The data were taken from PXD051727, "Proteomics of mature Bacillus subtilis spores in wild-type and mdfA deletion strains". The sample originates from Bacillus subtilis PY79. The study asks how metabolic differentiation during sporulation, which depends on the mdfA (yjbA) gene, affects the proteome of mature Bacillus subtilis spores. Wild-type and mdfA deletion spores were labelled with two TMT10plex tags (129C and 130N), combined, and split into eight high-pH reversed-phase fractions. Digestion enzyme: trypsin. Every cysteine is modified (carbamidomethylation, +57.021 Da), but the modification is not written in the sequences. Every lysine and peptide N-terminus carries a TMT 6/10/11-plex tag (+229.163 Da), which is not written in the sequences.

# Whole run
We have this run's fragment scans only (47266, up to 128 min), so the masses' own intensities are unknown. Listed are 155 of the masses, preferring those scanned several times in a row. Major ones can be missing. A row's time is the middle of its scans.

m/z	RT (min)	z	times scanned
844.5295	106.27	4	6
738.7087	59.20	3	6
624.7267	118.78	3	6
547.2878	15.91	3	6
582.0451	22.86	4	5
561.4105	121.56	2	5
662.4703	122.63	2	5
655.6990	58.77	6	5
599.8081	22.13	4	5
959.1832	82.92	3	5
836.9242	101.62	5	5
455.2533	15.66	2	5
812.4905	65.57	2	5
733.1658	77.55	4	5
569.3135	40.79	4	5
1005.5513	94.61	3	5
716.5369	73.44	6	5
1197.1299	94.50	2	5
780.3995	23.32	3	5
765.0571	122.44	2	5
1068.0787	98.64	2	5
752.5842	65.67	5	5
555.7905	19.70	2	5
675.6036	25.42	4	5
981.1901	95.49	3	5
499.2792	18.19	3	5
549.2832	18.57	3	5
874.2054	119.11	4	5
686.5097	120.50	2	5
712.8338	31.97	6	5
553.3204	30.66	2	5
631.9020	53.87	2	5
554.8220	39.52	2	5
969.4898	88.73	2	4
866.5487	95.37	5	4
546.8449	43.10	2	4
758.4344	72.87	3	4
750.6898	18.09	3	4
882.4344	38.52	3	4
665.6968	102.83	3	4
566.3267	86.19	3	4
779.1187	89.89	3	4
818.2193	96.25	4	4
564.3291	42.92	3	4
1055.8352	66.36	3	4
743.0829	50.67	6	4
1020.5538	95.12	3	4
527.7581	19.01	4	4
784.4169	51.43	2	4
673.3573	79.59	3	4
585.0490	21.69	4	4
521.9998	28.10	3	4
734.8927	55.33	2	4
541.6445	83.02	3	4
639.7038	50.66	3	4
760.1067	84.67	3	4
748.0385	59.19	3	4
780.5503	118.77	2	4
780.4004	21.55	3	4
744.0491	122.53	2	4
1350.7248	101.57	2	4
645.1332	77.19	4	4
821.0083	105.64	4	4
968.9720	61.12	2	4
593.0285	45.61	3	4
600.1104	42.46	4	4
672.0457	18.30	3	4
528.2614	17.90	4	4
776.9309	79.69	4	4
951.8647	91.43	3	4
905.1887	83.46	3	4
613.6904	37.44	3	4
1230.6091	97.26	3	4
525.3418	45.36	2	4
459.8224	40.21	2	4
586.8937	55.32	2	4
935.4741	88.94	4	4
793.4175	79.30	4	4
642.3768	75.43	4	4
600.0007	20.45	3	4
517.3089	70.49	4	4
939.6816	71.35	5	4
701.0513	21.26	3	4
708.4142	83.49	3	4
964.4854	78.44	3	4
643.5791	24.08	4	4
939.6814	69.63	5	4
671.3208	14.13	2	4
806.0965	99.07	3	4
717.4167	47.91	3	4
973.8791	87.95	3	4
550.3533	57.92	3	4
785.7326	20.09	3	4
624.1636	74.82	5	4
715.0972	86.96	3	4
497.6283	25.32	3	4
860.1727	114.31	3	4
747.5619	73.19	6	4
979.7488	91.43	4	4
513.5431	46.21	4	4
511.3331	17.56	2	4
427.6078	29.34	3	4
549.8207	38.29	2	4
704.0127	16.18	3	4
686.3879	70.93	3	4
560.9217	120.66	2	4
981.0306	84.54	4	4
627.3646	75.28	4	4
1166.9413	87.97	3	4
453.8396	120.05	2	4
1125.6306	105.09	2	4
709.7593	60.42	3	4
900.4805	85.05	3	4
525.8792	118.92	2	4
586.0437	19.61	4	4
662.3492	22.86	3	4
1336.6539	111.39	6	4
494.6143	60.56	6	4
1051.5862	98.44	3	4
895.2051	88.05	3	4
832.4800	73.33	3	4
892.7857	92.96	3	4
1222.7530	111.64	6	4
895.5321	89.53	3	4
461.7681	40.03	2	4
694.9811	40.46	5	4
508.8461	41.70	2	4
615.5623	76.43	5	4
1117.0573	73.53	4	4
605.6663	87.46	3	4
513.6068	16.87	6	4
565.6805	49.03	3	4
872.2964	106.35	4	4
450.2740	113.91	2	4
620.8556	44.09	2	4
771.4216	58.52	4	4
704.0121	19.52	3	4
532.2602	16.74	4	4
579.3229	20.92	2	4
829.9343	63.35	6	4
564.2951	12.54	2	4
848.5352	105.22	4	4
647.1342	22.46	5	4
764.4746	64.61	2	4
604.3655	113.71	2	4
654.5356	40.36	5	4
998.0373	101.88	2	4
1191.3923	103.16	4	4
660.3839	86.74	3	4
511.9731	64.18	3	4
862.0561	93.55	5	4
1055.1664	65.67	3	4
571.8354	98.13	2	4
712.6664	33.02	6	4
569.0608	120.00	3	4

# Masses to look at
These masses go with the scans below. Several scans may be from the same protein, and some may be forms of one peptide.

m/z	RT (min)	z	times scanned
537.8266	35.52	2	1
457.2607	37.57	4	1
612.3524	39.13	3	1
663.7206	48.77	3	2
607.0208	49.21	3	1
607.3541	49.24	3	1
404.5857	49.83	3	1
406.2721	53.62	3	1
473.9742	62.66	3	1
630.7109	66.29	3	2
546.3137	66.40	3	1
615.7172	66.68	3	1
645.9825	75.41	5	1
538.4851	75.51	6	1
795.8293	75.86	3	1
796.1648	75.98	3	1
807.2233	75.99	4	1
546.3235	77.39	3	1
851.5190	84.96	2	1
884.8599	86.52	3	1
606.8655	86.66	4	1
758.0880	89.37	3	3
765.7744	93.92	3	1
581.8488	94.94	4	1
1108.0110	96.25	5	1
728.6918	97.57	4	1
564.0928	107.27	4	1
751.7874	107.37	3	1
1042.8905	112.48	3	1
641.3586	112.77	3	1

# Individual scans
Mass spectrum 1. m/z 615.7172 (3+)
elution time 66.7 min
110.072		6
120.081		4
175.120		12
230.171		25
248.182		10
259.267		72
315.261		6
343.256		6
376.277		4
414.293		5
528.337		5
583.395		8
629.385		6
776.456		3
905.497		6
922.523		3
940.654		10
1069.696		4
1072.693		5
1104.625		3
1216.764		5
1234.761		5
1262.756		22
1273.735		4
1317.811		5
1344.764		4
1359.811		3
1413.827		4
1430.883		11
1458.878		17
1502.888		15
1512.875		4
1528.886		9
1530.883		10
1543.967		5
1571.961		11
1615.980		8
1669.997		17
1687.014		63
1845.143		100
Proposed sequence: LANTFEKPVLVR, 99%
Identified fragments: precursor (1845.143); intact tag (230.171); b7 (1262.756); b9 (1458.878); y11 (1502.888); y1 (175.120); a9 (1430.883); b10 (1571.961); y6 (940.654); y5 (583.395); b1 (343.256); b6 (905.497); b4 (629.385); a1 (315.261); y8 (1216.764); a7 (1234.761); b3 (528.337); y9 (1317.811); a10 (1543.967); b2 (414.293); y7 (1069.696); Imm-F (120.081); b8 (1359.811); b5 (776.456)

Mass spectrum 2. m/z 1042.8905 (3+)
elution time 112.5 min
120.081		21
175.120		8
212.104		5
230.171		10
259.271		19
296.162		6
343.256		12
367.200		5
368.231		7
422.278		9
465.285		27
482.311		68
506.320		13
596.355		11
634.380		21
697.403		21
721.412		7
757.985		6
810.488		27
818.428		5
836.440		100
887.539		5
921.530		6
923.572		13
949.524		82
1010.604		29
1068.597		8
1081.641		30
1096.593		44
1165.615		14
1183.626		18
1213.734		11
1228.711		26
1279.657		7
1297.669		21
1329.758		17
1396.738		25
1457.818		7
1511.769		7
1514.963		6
Proposed sequence: IYQSDLFSNVDSAQTFASILTNPPIR, 90%
Identified fragments: b5 (836.440); b6 (949.524); y4 (482.311); b7 (1096.593); y10 (1081.641); y9 (1010.604); y7 (810.488); y4-NH3 (465.285); y11 (1228.711); b10 (1396.738); Imm-F (120.081); y6 (697.403); b9 (1297.669); b3 (634.380); b8 (1183.626); y12 (1329.758); b8-H2O (1165.615); y8 (923.572); b2 (506.320); b1 (343.256); y5 (596.355); intact tag (230.171); a7 (1068.597); y1 (175.120); b11 (1511.769); b4 (721.412); y13 (1457.818); b9-H2O (1279.657); y3-NH3 (368.231); a6 (921.530); int. NP (212.104); b5-H2O (818.428)

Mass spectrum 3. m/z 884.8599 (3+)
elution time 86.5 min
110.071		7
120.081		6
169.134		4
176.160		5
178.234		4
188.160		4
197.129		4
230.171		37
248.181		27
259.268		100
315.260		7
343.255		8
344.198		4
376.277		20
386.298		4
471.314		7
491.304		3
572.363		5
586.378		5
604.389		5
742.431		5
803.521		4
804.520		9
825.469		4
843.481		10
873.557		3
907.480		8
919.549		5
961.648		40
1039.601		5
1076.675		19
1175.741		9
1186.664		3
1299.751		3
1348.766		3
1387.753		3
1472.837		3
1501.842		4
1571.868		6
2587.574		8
Proposed sequence: LQTM[Oxidation]STPVFLIVN[Deamidated]KIDK as its M+1 isotope, 90%
Identified fragments: y4 (961.648); intact tag (230.171); y1 (376.277); y5 (1076.675); b6-CH4SO (843.481); y6 (1175.741); b1 (343.255); b6 (907.480); a1 (315.260); b2 (471.314); Imm-F (120.081); y3-H2O (586.378); b8-CH4SO (1039.601); b3 (572.363); b5-CH4SO (742.431); y3 (604.389); int. PVF (344.198); b9-CH4SO (1186.664); y2 (491.304); b10-CH4SO (1299.751)

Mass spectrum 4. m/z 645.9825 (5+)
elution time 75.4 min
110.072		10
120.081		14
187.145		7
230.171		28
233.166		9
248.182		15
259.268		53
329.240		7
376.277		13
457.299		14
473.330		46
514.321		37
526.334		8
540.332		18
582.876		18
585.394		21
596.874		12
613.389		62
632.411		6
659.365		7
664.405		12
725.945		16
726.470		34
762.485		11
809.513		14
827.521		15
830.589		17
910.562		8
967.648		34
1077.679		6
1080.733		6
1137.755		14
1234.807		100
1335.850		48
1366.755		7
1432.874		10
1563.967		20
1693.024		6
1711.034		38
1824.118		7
Proposed sequence: VQGVLTTGTSQTIFIDTPGIHKPK, 99%
Identified fragments: y7 (1234.807); b4 (613.389); y8 (1335.850); y2 (473.330); y11 (1711.034); b3 (514.321); b5 (726.470); y4 (967.648); intact tag (230.171); a4 (585.394); y10 (1563.967); y3 (830.589); y9 2+ (725.945); b6 (827.521); b2 (457.299); Imm-F (120.081); y6 (1137.755); b6-H2O (809.513); y1 (376.277); int. PGIHK (762.485); y9-H2O (1432.874); Imm-H (110.072); b7-H2O (910.562); y12 (1824.118); b1 (329.240); y11-H2O (1693.024); y5 (1080.733)

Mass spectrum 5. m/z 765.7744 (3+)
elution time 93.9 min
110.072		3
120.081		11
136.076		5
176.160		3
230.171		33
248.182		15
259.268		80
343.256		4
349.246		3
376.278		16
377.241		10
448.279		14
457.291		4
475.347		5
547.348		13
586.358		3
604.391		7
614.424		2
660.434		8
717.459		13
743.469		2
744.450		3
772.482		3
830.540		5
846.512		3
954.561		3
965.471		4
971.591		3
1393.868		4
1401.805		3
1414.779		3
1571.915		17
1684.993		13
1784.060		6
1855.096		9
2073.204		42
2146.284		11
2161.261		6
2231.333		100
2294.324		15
Proposed sequence: FAVLGLTESLM[Oxidation]QEVRK, 90%
Identified fragments: intact tag (230.171); y12-CH4SO (1571.915); y1 (376.278); b2 (448.279); b3 (547.348); b5 (717.459); y13-CH4SO (1684.993); Imm-F (120.081); b1 (377.241); y15-CH4SO (1855.096); b4 (660.434); y14-CH4SO (1784.060); b6 (830.540); y10-CH4SO (1401.805); a1 (349.246); precursor-CH4SO 3+ (744.450); y6-CH4SO (971.591); y4-NH3 (743.469); y3-NH3 (614.424)

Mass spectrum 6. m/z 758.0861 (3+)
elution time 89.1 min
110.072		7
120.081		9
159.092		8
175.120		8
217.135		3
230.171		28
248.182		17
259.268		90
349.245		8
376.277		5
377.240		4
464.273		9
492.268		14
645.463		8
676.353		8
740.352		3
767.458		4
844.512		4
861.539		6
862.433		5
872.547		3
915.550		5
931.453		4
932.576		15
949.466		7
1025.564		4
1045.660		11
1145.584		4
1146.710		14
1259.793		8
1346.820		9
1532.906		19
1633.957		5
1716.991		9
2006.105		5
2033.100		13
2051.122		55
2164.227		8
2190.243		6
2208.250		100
Proposed sequence: FDM[Oxidation]TWSLTLASELKR, 99%
Identified fragments: intact tag (230.171); y11 (1532.906); y6 (932.576); y8 (1146.710); b2 (492.268); y7 (1045.660); Imm-F (120.081); y10 (1346.820); y13-CH4SO (1716.991); a2 (464.273); Imm-W (159.092); a1 (349.245); b4-CH4SO (676.353); y1 (175.120); y9 (1259.793); y3 (645.463); b6-CH4SO (949.466); y5 (861.539); b5-CH4SO (862.433); y6-NH3 (915.550); y12 (1633.957); b1 (377.240); y5-NH3 (844.512); b4 (740.352)

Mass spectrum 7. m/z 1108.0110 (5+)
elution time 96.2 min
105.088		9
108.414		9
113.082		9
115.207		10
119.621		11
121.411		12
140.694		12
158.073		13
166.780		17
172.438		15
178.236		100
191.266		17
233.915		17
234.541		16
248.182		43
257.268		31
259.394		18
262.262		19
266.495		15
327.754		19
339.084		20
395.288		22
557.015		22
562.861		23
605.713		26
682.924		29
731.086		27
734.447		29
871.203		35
Proposed sequence: no reliable match

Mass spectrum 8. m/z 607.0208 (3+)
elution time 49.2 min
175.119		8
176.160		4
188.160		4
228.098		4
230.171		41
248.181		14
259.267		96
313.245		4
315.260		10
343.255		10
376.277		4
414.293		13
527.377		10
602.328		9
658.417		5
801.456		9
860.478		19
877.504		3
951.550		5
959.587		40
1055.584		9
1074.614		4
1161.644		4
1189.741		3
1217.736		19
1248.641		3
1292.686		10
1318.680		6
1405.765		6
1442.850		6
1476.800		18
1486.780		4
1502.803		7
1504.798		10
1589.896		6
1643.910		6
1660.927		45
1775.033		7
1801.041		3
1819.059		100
Proposed sequence: IAIMSDKPQTTR, 99%
Identified fragments: precursor (1819.059); intact tag (230.171); y6 (959.587); b6 (860.478); b7 (1217.736); y11 (1476.800); b2 (414.293); a1 (315.260); b3 (527.377); y9 (1292.686); b1 (343.255); y5 (602.328); y1 (175.119); y10 (1405.765); b9 (1442.850); b4 (658.417); y8 (1161.644); y7 (1074.614); a7 (1189.741)

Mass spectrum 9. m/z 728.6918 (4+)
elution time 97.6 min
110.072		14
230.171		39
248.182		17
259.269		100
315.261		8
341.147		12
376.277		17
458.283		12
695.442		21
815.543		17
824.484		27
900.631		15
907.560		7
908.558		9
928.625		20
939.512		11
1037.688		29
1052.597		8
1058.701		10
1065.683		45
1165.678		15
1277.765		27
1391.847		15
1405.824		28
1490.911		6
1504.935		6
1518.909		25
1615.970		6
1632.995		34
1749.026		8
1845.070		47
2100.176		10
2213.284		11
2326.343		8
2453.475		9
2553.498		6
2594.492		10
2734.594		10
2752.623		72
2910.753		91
Proposed sequence: IDKIHPDQLLLLIDEYRK as its M+2 isotope, 99%
Identified fragments: y13 (1845.070); b5 (1065.683); intact tag (230.171); y11 (1632.995); a5 (1037.688); b8 (1405.824); y4 (824.484); b7 (1277.765); b9 (1518.909); y3 (695.442); b4 (928.625); b3 (815.543); y1 (376.277); a4 (900.631); y9 (1391.847); y7 (1165.678); Imm-H (110.072); b2 (458.283); int. PDQ (341.147); y5 (939.512); a1 (315.261); y6 (1052.597); y10 (1504.935); a9 (1490.911); y11-NH3 (1615.970)

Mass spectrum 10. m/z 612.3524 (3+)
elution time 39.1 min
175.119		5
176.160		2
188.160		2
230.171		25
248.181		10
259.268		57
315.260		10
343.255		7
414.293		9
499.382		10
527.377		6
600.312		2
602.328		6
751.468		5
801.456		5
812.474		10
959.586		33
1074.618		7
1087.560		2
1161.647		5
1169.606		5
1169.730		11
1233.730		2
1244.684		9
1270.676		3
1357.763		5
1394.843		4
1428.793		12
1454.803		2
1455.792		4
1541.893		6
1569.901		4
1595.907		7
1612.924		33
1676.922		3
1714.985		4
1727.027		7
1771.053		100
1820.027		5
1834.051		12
Compared with scan 8, this peptide measures about 15.99 Da heavier. Recurring here: that scan's b1, b2, b3, y1, y5, y6, y7 and y8. Moved by the same mass: that scan's b7 to 1233.730.
Proposed sequence: IAIM[Oxidation]SDKPQTTR, 99%
Identified fragments: y6 (959.586); intact tag (230.171); b7-CH4SO (1169.730); a1 (315.260); b6-CH4SO (812.474); a3 (499.382); b2 (414.293); y9-CH4SO (1244.684); b1 (343.255); y7 (1074.618); y5 (602.328); b3 (527.377); b10-H2O (1541.893); y1 (175.119); y10-CH4SO (1357.763); y8 (1161.647); b9-CH4SO (1394.843); b7 (1233.730)

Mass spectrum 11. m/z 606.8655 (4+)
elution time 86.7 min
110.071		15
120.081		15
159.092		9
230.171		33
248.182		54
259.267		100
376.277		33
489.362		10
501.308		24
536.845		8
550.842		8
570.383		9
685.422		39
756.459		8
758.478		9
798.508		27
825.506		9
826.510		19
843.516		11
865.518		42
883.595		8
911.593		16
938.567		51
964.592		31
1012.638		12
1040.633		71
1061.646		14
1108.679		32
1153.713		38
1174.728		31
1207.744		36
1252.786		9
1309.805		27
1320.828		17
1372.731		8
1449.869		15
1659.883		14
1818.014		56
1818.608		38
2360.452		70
Proposed sequence: RAVELLELVGIPM[Oxidation]PEKR, 99%
Identified fragments: b7 (1040.633); y6-CH4SO (938.567); b4 (685.422); b8 (1153.713); y9-CH4SO (1207.744); intact tag (230.171); b10 (1309.805); b5 (798.508); y10-CH4SO (1320.828); b6 (911.593); y11-CH4SO (1449.869); a7 (1012.638); y4 (758.478); b9 (1252.786); a6 (883.595)

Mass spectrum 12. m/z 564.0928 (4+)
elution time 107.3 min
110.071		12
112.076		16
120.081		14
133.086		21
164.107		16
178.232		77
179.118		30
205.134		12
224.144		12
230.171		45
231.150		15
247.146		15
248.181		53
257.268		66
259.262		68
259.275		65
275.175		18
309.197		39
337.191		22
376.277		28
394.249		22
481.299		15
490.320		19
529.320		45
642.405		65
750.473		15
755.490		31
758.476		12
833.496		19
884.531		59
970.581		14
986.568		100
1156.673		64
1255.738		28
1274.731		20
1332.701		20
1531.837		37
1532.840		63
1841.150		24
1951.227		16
Proposed sequence: AVELLELVGIPMPEKR as its M+1 isotope, 99%
Identified fragments: y6 (986.568); b4 (642.405); y8 (1156.673); b6 (884.531); intact tag (230.171); b3 (529.320); b5 (755.490); y9 (1255.738); y4 (758.476)

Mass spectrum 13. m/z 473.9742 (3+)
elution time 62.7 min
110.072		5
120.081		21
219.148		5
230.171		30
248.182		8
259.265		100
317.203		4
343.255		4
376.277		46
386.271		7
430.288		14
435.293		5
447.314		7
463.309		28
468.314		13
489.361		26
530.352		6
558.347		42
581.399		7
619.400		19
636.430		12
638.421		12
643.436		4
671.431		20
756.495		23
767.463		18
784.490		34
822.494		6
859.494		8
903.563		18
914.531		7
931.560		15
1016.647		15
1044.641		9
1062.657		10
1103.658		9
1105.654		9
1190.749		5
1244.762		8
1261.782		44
Proposed sequence: RVLGEFLK, 99%
Identified fragments: y1 (376.277); b5 (784.490); intact tag (230.171); y2 (489.361); a5 (756.495); Imm-F (120.081); y3-NH3 (619.400); b5-NH3 (767.463); a6 (903.563); y7-H2O (1016.647); b6 (931.560); b2-NH3 (468.314); b4-NH3 (638.421); y3 (636.430); b7 (1044.641); b6-NH3 (914.531); b1 (386.271); b3-NH3 (581.399); y5 (822.494)

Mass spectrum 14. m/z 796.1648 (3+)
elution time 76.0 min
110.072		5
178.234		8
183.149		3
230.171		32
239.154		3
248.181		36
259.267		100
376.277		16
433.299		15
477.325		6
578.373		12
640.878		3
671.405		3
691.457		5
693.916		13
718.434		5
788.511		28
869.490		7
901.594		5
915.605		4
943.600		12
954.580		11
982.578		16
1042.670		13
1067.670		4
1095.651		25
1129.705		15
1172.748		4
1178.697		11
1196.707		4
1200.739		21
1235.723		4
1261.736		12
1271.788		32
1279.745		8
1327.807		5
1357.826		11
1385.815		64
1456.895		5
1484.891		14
Proposed sequence: ENKLVSAANVLPLTTK as its M+1 isotope, 99%
Identified fragments: b9 (1385.815); b8 (1271.788); intact tag (230.171); y5 (788.511); b7 (1200.739); y1 (376.277); b6 (1129.705); b10 (1484.891); b5 (1042.670); b4 (943.600); y3 (578.373); a9 (1357.826); y2 (477.325); y4 (691.457); y6 (901.594); a10 (1456.895); a7 (1172.748); a4 (915.605)

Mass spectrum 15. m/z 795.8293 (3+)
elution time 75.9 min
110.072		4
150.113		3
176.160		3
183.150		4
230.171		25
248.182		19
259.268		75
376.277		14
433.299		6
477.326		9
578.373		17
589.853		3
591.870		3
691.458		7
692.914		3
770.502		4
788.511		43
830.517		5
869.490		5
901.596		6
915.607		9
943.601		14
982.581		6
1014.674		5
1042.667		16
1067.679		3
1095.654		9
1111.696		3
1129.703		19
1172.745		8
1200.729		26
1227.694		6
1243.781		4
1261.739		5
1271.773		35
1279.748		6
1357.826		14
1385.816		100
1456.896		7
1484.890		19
Proposed sequence: ENKLVSAANVLPLTTK, 99%
Identified fragments: b9 (1385.816); y5 (788.511); b8 (1271.773); b7 (1200.729); intact tag (230.171); b6 (1129.703); b10 (1484.890); y3 (578.373); b5 (1042.667); a9 (1357.826); b4 (943.601); y1 (376.277); y2 (477.326); a4 (915.607); a7 (1172.745); y4 (691.458); a10 (1456.896); y6 (901.596); b3 (830.517); a5 (1014.674); a8 (1243.781); y5-H2O (770.502); b7-H2O 2+ (591.870); b6-H2O (1111.696)

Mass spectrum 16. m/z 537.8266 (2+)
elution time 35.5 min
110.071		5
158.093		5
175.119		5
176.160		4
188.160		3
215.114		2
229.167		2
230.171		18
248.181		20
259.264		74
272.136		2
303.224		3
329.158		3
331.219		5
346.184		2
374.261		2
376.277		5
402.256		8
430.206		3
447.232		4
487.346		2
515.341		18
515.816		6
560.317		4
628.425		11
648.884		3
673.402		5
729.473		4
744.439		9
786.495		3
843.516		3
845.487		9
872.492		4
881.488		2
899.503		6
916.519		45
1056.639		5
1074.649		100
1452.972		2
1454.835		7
Proposed sequence: TALITGGGR, 99%
Identified fragments: precursor (1074.649); b3 (515.341); intact tag (230.171); b4 (628.425); y8 (744.439); b2 (402.256); y1 (175.119); y7 (673.402); y1-NH3 (158.093); b1 (331.219); b5 (729.473); y5 (447.232); y6 (560.317); a1 (303.224); y4-NH3 (329.158); b6 (786.495); b7 (843.516); y5-NH3 (430.206); a3 (487.346); y2-NH3 (215.114); y3-NH3 (272.136); y4 (346.184); a2 (374.261)

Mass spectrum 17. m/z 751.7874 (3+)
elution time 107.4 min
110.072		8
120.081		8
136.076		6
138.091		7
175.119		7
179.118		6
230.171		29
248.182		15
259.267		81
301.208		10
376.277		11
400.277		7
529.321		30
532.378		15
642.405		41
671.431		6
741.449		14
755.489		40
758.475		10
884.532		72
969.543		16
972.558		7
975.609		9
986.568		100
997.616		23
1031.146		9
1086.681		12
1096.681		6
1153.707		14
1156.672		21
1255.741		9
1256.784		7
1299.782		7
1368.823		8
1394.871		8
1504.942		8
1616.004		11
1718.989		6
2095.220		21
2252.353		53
Proposed sequence: AVELLELVGIPMPEKR as its M+1 isotope, 99%
Identified fragments: y6 (986.568); b6 (884.532); precursor (2252.353); b4 (642.405); b5 (755.489); b3 (529.321); intact tag (230.171); b7 (997.616); y8 (1156.672); y6-NH3 (969.543); y2 (532.378); y4-NH3 (741.449); b9 (1153.707); y4 (758.475); b1 (301.208); y9 (1255.741); y10 (1368.823); b2 (400.277); y1 (175.119); b8 (1096.681)

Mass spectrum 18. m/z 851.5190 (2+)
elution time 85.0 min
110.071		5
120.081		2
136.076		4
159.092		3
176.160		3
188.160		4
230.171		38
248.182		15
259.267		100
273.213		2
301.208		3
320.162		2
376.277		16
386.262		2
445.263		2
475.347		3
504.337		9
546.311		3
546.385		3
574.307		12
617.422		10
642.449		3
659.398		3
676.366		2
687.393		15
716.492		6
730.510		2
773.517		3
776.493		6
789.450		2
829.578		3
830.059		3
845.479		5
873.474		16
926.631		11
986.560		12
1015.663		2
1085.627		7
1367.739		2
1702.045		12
Proposed sequence: ASGELWIVIQK, 99%
Identified fragments: intact tag (230.171); b6 (873.474); y1 (376.277); b5 (687.393); b4 (574.307); precursor (1702.045); b7 (986.560); y3 (617.422); y2 (504.337); b8 (1085.627); y4 (716.492); a6 (845.479); a4 (546.311); y5 (829.578); b1 (301.208); Imm-W (159.092); a5 (659.398); b3 (445.263); a1 (273.213); y6 (1015.663)

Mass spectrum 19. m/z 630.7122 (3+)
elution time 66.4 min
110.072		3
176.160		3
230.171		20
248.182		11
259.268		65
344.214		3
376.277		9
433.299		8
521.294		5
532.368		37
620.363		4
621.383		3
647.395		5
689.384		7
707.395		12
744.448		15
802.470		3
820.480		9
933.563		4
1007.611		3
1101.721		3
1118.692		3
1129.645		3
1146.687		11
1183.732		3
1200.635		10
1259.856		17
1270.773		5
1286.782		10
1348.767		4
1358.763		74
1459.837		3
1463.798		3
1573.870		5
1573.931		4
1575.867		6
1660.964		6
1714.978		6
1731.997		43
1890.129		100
Proposed sequence: SGFVSIIGRPN[Deamidated]VGK, 99%
Identified fragments: precursor (1890.129); b11 (1358.763); y3 (532.368); intact tag (230.171); y5 (744.448); b5 (707.395); b9 (1146.687); b6 (820.480); y1 (376.277); y2 (433.299); b5-H2O (689.384); y4 (647.395); b3 (521.294); y10 (1270.773); y13 (1573.931); b4 (620.363); b7 (933.563); a9 (1118.692); y9 (1183.732); b6-H2O (802.470)

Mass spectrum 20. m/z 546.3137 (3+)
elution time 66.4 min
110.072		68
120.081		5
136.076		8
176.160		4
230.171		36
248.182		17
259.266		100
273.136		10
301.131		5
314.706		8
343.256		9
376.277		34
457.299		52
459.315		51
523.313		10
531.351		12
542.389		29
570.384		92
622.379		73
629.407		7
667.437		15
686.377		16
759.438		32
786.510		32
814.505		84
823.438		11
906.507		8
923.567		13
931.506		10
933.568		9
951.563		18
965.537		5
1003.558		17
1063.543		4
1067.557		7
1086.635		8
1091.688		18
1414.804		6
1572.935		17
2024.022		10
Proposed sequence: LNIPFHYM[Oxidation]K, 99%
Identified fragments: b3 (570.384); b5 (814.505); y3-CH4SO (622.379); Imm-H (110.072); b2 (457.299); y2-CH4SO (459.315); intact tag (230.171); y1 (376.277); a5 (786.510); y4-CH4SO (759.438); a3 (542.389); b6 (951.563); y6-CH4SO (1003.558); y3 (686.377); b4 (667.437); a6 (923.567); y4 (823.438); y2 (523.313); int. HY-CO (273.136); b1 (343.256); Imm-Y (136.076); y5-CH4SO (906.507); y6 (1067.557); int. HY (301.131); Imm-F (120.081)

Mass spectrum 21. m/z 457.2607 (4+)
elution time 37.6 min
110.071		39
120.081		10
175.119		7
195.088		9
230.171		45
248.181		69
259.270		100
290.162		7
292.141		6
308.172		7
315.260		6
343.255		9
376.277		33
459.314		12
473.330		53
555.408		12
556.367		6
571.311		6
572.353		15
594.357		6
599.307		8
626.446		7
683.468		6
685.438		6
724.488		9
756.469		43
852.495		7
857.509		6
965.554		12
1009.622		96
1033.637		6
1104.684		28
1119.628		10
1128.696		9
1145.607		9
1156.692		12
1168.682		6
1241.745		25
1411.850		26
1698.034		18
Proposed sequence: HKLGDFM[Oxidation]M[Oxidation]K, 95%
Identified fragments: b5 (1009.622); intact tag (230.171); Imm-H (110.071); y1 (376.277); y2-CH4SO (459.314); b6 (1156.692); Imm-F (120.081); b2 (724.488); a6 (1128.696)

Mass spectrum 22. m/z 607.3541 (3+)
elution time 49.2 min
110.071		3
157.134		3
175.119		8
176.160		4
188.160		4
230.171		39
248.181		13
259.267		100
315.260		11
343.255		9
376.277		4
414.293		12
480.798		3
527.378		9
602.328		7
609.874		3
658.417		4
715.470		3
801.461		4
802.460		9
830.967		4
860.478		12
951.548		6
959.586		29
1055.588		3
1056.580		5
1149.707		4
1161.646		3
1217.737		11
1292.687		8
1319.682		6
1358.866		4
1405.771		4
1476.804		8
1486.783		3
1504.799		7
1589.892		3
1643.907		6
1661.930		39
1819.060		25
Proposed sequence: IAIMSDKPQTTR as its M+1 isotope, 99%
Identified fragments: intact tag (230.171); y6 (959.586); precursor (1819.060); b6 (860.478); b2 (414.293); a1 (315.260); b7 (1217.737); b1 (343.255); b3 (527.378); y11 (1476.804); y9 (1292.687); y1 (175.119); y5 (602.328); y10 (1405.771); b4 (658.417); y8 (1161.646)

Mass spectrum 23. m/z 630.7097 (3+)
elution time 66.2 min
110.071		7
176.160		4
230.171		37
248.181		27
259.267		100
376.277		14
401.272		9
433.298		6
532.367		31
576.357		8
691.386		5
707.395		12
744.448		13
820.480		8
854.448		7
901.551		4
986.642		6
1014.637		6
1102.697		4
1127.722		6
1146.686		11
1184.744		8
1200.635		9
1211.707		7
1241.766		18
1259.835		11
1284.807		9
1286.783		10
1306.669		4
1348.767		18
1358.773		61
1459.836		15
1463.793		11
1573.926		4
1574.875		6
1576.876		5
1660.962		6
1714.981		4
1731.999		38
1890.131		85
The same precursor as scan 19 and at about the same time. Shared peaks include scan 19's b6, b9, b11, y1, y2, y3, y5 and y13.
Proposed sequence: SGFVSIIGRPN[Deamidated]VGK, 98%
Identified fragments: precursor (1890.131); b11 (1358.773); intact tag (230.171); y3 (532.367); y1 (376.277); y5 (744.448); b5 (707.395); b9 (1146.686); b6 (820.480); y2 (433.298); y13 (1573.926)

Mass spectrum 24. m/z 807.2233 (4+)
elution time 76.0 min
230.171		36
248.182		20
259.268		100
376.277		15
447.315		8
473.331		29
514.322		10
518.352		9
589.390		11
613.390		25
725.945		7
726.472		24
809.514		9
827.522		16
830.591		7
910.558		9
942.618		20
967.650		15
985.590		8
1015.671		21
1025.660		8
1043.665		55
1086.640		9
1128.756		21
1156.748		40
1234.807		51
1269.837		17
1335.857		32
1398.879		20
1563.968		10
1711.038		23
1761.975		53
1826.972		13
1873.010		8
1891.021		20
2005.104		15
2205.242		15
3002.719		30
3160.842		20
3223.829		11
The same neutral mass as scan 4, in a different charge state. The peaks in common include scan 4's y2, y3, y4, y7, y8, y9 2+, y10 and y11.
Proposed sequence: VQGVLTTGTSQTIFIDTPGIHKPK, 99%
Identified fragments: y7 (1234.807); intact tag (230.171); y8 (1335.857); y2 (473.331); b4 (613.390); b5 (726.472); y11 (1711.038); b6 (827.522); y1 (376.277); y4 (967.650); y10 (1563.968); b3 (514.322); b9 (1086.640); b7-H2O (910.558); b6-H2O (809.514); b8 (985.590); y3 (830.591); y9 2+ (725.945)

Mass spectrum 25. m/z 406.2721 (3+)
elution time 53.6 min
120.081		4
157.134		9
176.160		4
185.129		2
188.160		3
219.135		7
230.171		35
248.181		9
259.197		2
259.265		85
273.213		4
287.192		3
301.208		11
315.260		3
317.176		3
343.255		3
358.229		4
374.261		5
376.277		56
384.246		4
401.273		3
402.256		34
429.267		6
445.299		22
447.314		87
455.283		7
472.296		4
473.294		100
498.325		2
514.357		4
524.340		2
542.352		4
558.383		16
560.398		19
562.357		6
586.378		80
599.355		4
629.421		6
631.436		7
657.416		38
Proposed sequence: ATALALAK, 99%
Identified fragments: b3 (473.294); y2 (447.314); b4 (586.378); y1 (376.277); b5 (657.416); intact tag (230.171); b2 (402.256); a3 (445.299); y3 (560.398); a4 (558.383); b1 (301.208); int. AL-CO (157.134); b3-H2O (455.283); y4 (631.436); a5 (629.421); a2 (374.261); b2-H2O (384.246); a1 (273.213); int. AL (185.129)

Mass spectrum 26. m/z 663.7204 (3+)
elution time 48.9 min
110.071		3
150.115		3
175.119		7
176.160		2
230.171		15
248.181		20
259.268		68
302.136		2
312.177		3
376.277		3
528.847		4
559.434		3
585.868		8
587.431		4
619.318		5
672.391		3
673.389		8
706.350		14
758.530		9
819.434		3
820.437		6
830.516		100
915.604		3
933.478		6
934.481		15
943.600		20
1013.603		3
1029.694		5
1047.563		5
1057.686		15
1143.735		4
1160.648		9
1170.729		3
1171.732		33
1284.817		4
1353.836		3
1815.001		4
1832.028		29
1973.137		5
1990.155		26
Proposed sequence: KAGDIINISSTAGQR, 99%
Identified fragments: b4 (830.516); b5 (943.600); intact tag (230.171); y7 (706.350); b7 2+ (585.868); y1 (175.119); y9 (933.478); y6 (619.318); b1 (587.431); b6 2+ (528.847); a1 (559.434); a5 (915.604); b7 (1170.729); y8 (819.434)

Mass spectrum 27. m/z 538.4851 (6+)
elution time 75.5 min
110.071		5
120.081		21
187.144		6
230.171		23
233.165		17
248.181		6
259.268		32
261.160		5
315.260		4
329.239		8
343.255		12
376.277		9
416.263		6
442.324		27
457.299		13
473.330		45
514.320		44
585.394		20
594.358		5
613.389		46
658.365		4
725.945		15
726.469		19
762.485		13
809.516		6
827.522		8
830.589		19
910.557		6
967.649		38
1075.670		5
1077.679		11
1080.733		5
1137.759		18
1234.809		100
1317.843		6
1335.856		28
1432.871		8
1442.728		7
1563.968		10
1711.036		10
The same neutral mass as scan 24, at another charge and at about the same time. The peaks in common include that scan's y2, y3, y4, y7, y8, y9 2+, y10 and y11.
Proposed sequence: VQGVLTTGTSQTIFIDTPGIHKPK, 99%
Identified fragments: y7 (1234.809); b4 (613.389); y2 (473.330); b3 (514.320); y4 (967.649); y8 (1335.856); intact tag (230.171); Imm-F (120.081); a4 (585.394); b5 (726.469); y3 (830.589); y6 (1137.759); int. IF-CO (233.165); y9 2+ (725.945); b2 (457.299); int. PGIHK (762.485); y11 (1711.036); y10 (1563.968); y1 (376.277); b1 (329.239); y9-H2O (1432.871); b6 (827.522); b7-H2O (910.557); b6-H2O (809.516); y8-H2O (1317.843); Imm-H (110.071); y5 (1080.733); int. IF (261.160)

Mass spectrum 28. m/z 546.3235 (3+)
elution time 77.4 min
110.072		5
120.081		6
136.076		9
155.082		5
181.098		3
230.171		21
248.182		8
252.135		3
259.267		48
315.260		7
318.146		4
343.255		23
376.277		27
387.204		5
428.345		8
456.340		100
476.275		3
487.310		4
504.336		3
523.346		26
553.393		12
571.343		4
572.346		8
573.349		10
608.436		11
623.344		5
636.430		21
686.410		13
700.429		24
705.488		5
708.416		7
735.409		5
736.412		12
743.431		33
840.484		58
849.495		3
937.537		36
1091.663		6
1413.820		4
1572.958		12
Proposed sequence: LIPM[Oxidation]PPGYFK, 99%
Identified fragments: b2 (456.340); y5 (840.484); y6 (937.537); y4 (743.431); y1 (376.277); y2 (523.346); b4 (700.429); b1 (343.255); b4-CH4SO (636.430); intact tag (230.171); y3 (686.410); b3 (553.393); Imm-Y (136.076); a2 (428.345); a1 (315.260); Imm-F (120.081); int. PG (155.082); int. PGY (318.146); int. PPG (252.135)

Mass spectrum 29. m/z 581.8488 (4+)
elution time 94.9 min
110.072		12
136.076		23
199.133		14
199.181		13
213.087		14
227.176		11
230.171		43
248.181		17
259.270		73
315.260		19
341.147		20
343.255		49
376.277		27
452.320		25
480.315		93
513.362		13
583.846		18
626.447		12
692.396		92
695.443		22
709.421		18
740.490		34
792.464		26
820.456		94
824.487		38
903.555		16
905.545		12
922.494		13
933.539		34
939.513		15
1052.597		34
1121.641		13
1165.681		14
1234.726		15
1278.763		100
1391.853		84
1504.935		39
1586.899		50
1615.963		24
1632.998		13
Proposed sequence: IHPDQLLLLIDEYRK, 99%
Identified fragments: y8 (1278.763); b5 (820.456); b2 (480.315); b4 (692.396); y9 (1391.853); b1 (343.255); intact tag (230.171); y10 (1504.935); y4 (824.487); b6 (933.539); y6 (1052.597); y1 (376.277); a5 (792.464); a2 (452.320); y11-NH3 (1615.963); Imm-Y (136.076); y3 (695.443); int. PDQ (341.147); a1 (315.260); y5 (939.513); y7 (1165.681); int. PD (213.087); int. LL-CO (199.181); y5-NH3 (922.494); y11 (1632.998); Imm-H (110.072); a6 (905.545); int. LL (227.176)

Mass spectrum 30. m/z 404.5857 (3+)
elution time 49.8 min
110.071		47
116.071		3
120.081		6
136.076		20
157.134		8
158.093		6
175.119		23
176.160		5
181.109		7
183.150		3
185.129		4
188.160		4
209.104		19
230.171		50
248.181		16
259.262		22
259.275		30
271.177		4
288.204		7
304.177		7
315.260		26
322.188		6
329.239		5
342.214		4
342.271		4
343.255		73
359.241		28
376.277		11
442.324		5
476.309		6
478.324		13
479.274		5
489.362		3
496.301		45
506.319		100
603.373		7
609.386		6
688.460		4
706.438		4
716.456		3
Proposed sequence: IYPIHALR, 99%
Identified fragments: b2 (506.319); b1 (343.255); intact tag (230.171); Imm-H (110.071); y4 (496.301); y3 (359.241); a1 (315.260); y1 (175.119); Imm-Y (136.076); int. HA (209.104); a2 (478.324); int. AL-CO (157.134); b3 (603.373); int. HA-CO (181.109); y2 (288.204); y1-NH3 (158.093); y5 (609.386); int. IHA (322.188); y4-NH3 (479.274); y6 (706.438); a4 (688.460); y2-NH3 (271.177); y3-NH3 (342.214); int. AL (185.129); b4 (716.456)

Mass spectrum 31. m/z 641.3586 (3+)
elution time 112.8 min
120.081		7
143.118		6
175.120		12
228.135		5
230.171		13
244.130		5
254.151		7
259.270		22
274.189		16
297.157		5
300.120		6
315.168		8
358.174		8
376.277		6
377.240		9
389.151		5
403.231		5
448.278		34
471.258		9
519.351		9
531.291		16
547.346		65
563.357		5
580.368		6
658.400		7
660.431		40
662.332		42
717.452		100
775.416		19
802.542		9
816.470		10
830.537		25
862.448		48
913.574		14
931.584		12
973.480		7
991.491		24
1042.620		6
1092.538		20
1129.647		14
Against scan 5, this peptide measures about 373.25 Da lighter. Recurring here: scan 5's b1, b2, b3, b4, b5 and b6.
Proposed sequence: FAVLGLTESLMQEVR, 99%
Identified fragments: b5 (717.452); b3 (547.346); y7 (862.448); y5 (662.332); b4 (660.431); b2 (448.278); b6 (830.537); y8 (991.491); y9 (1092.538); y6 (775.416); y4 (531.291); y2 (274.189); b7-H2O (913.574); b9-H2O (1129.647); intact tag (230.171); y1 (175.120); b7 (931.584); b1 (377.240); a3 (519.351); a6 (802.542); y8-H2O (973.480); Imm-F (120.081); b8-H2O (1042.620); y3 (403.231); int. MQE (389.151)

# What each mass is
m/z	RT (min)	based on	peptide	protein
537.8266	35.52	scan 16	TALITGGGR	yoxD
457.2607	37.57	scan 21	HKLGDFM[Oxidation]M[Oxidation]K	era
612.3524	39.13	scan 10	IAIM[Oxidation]SDKPQTTR	era
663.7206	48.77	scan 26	KAGDIINISSTAGQR	yoxD
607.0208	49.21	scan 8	IAIMSDKPQTTR	era
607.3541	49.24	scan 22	IAIMSDKPQTTR as its M+1 isotope	era
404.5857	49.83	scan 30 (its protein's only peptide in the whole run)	IYPIHALR	ykoM (rests on one peptide)
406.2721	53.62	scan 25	ATALALAK	yoxD
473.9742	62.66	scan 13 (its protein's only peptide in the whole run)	RVLGEFLK	ywhD (rests on one peptide)
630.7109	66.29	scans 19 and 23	SGFVSIIGRPN[Deamidated]VGK	era
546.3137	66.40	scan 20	LNIPFHYM[Oxidation]K	purU
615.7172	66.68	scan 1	LANTFEKPVLVR	oppD
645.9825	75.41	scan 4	VQGVLTTGTSQTIFIDTPGIHKPK	era
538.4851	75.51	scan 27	VQGVLTTGTSQTIFIDTPGIHKPK	era
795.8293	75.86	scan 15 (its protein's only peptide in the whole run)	ENKLVSAANVLPLTTK	cdaS (rests on one peptide)
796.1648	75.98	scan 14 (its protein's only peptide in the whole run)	ENKLVSAANVLPLTTK as its M+1 isotope	cdaS (rests on one peptide)
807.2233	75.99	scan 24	VQGVLTTGTSQTIFIDTPGIHKPK	era
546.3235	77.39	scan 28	LIPM[Oxidation]PPGYFK	oppD
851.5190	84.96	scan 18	ASGELWIVIQK	ybxB
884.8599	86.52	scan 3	LQTM[Oxidation]STPVFLIVN[Deamidated]KIDK as its M+1 isotope	era
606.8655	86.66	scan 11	RAVELLELVGIPM[Oxidation]PEKR	oppD
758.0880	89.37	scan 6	FDM[Oxidation]TWSLTLASELKR	purU
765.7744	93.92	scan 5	FAVLGLTESLM[Oxidation]QEVRK	yoxD
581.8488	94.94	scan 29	IHPDQLLLLIDEYRK	era
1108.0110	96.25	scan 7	no label	-
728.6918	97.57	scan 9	IDKIHPDQLLLLIDEYRK as its M+2 isotope	era
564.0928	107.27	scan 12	AVELLELVGIPMPEKR as its M+1 isotope	oppD
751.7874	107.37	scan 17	AVELLELVGIPMPEKR as its M+1 isotope	oppD
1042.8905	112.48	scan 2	IYQSDLFSNVDSAQTFASILTNPPIR	ybxB
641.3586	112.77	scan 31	FAVLGLTESLMQEVR	yoxD

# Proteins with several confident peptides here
- Scans 1, 11, 12, 17 and 28: 4 peptides of Oligopeptide transport ATP-binding protein OppD (oppD, P24136). These scans cover residues 60-69, 135-151 and 344-355 of its 358 residues.
- Scans 2 and 18: 2 peptides of Uncharacterized protein YbxB (ybxB, P37872). These scans cover residues 112-137 and 156-166 of its 201 residues.
- Scans 3, 4, 8, 9, 10, 19, 21, 22, 23, 24, 27 and 29: 7 peptides of GTPase Era (era, P42182). These scans cover residues 8-21, 33-44, 47-79 and 112-143 of its 301 residues.
- Scans 5, 16, 25, 26 and 31: 5 peptides of Uncharacterized oxidoreductase YoxD (yoxD, P14802). These scans cover residues 8-16, 21-28, 133-147 and 160-175 of its 238 residues.
- Scans 6 and 20: 2 peptides of Formyltetrahydrofolate deformylase (purU, O34990). These scans cover residues 91-105 and 150-158 of its 300 residues.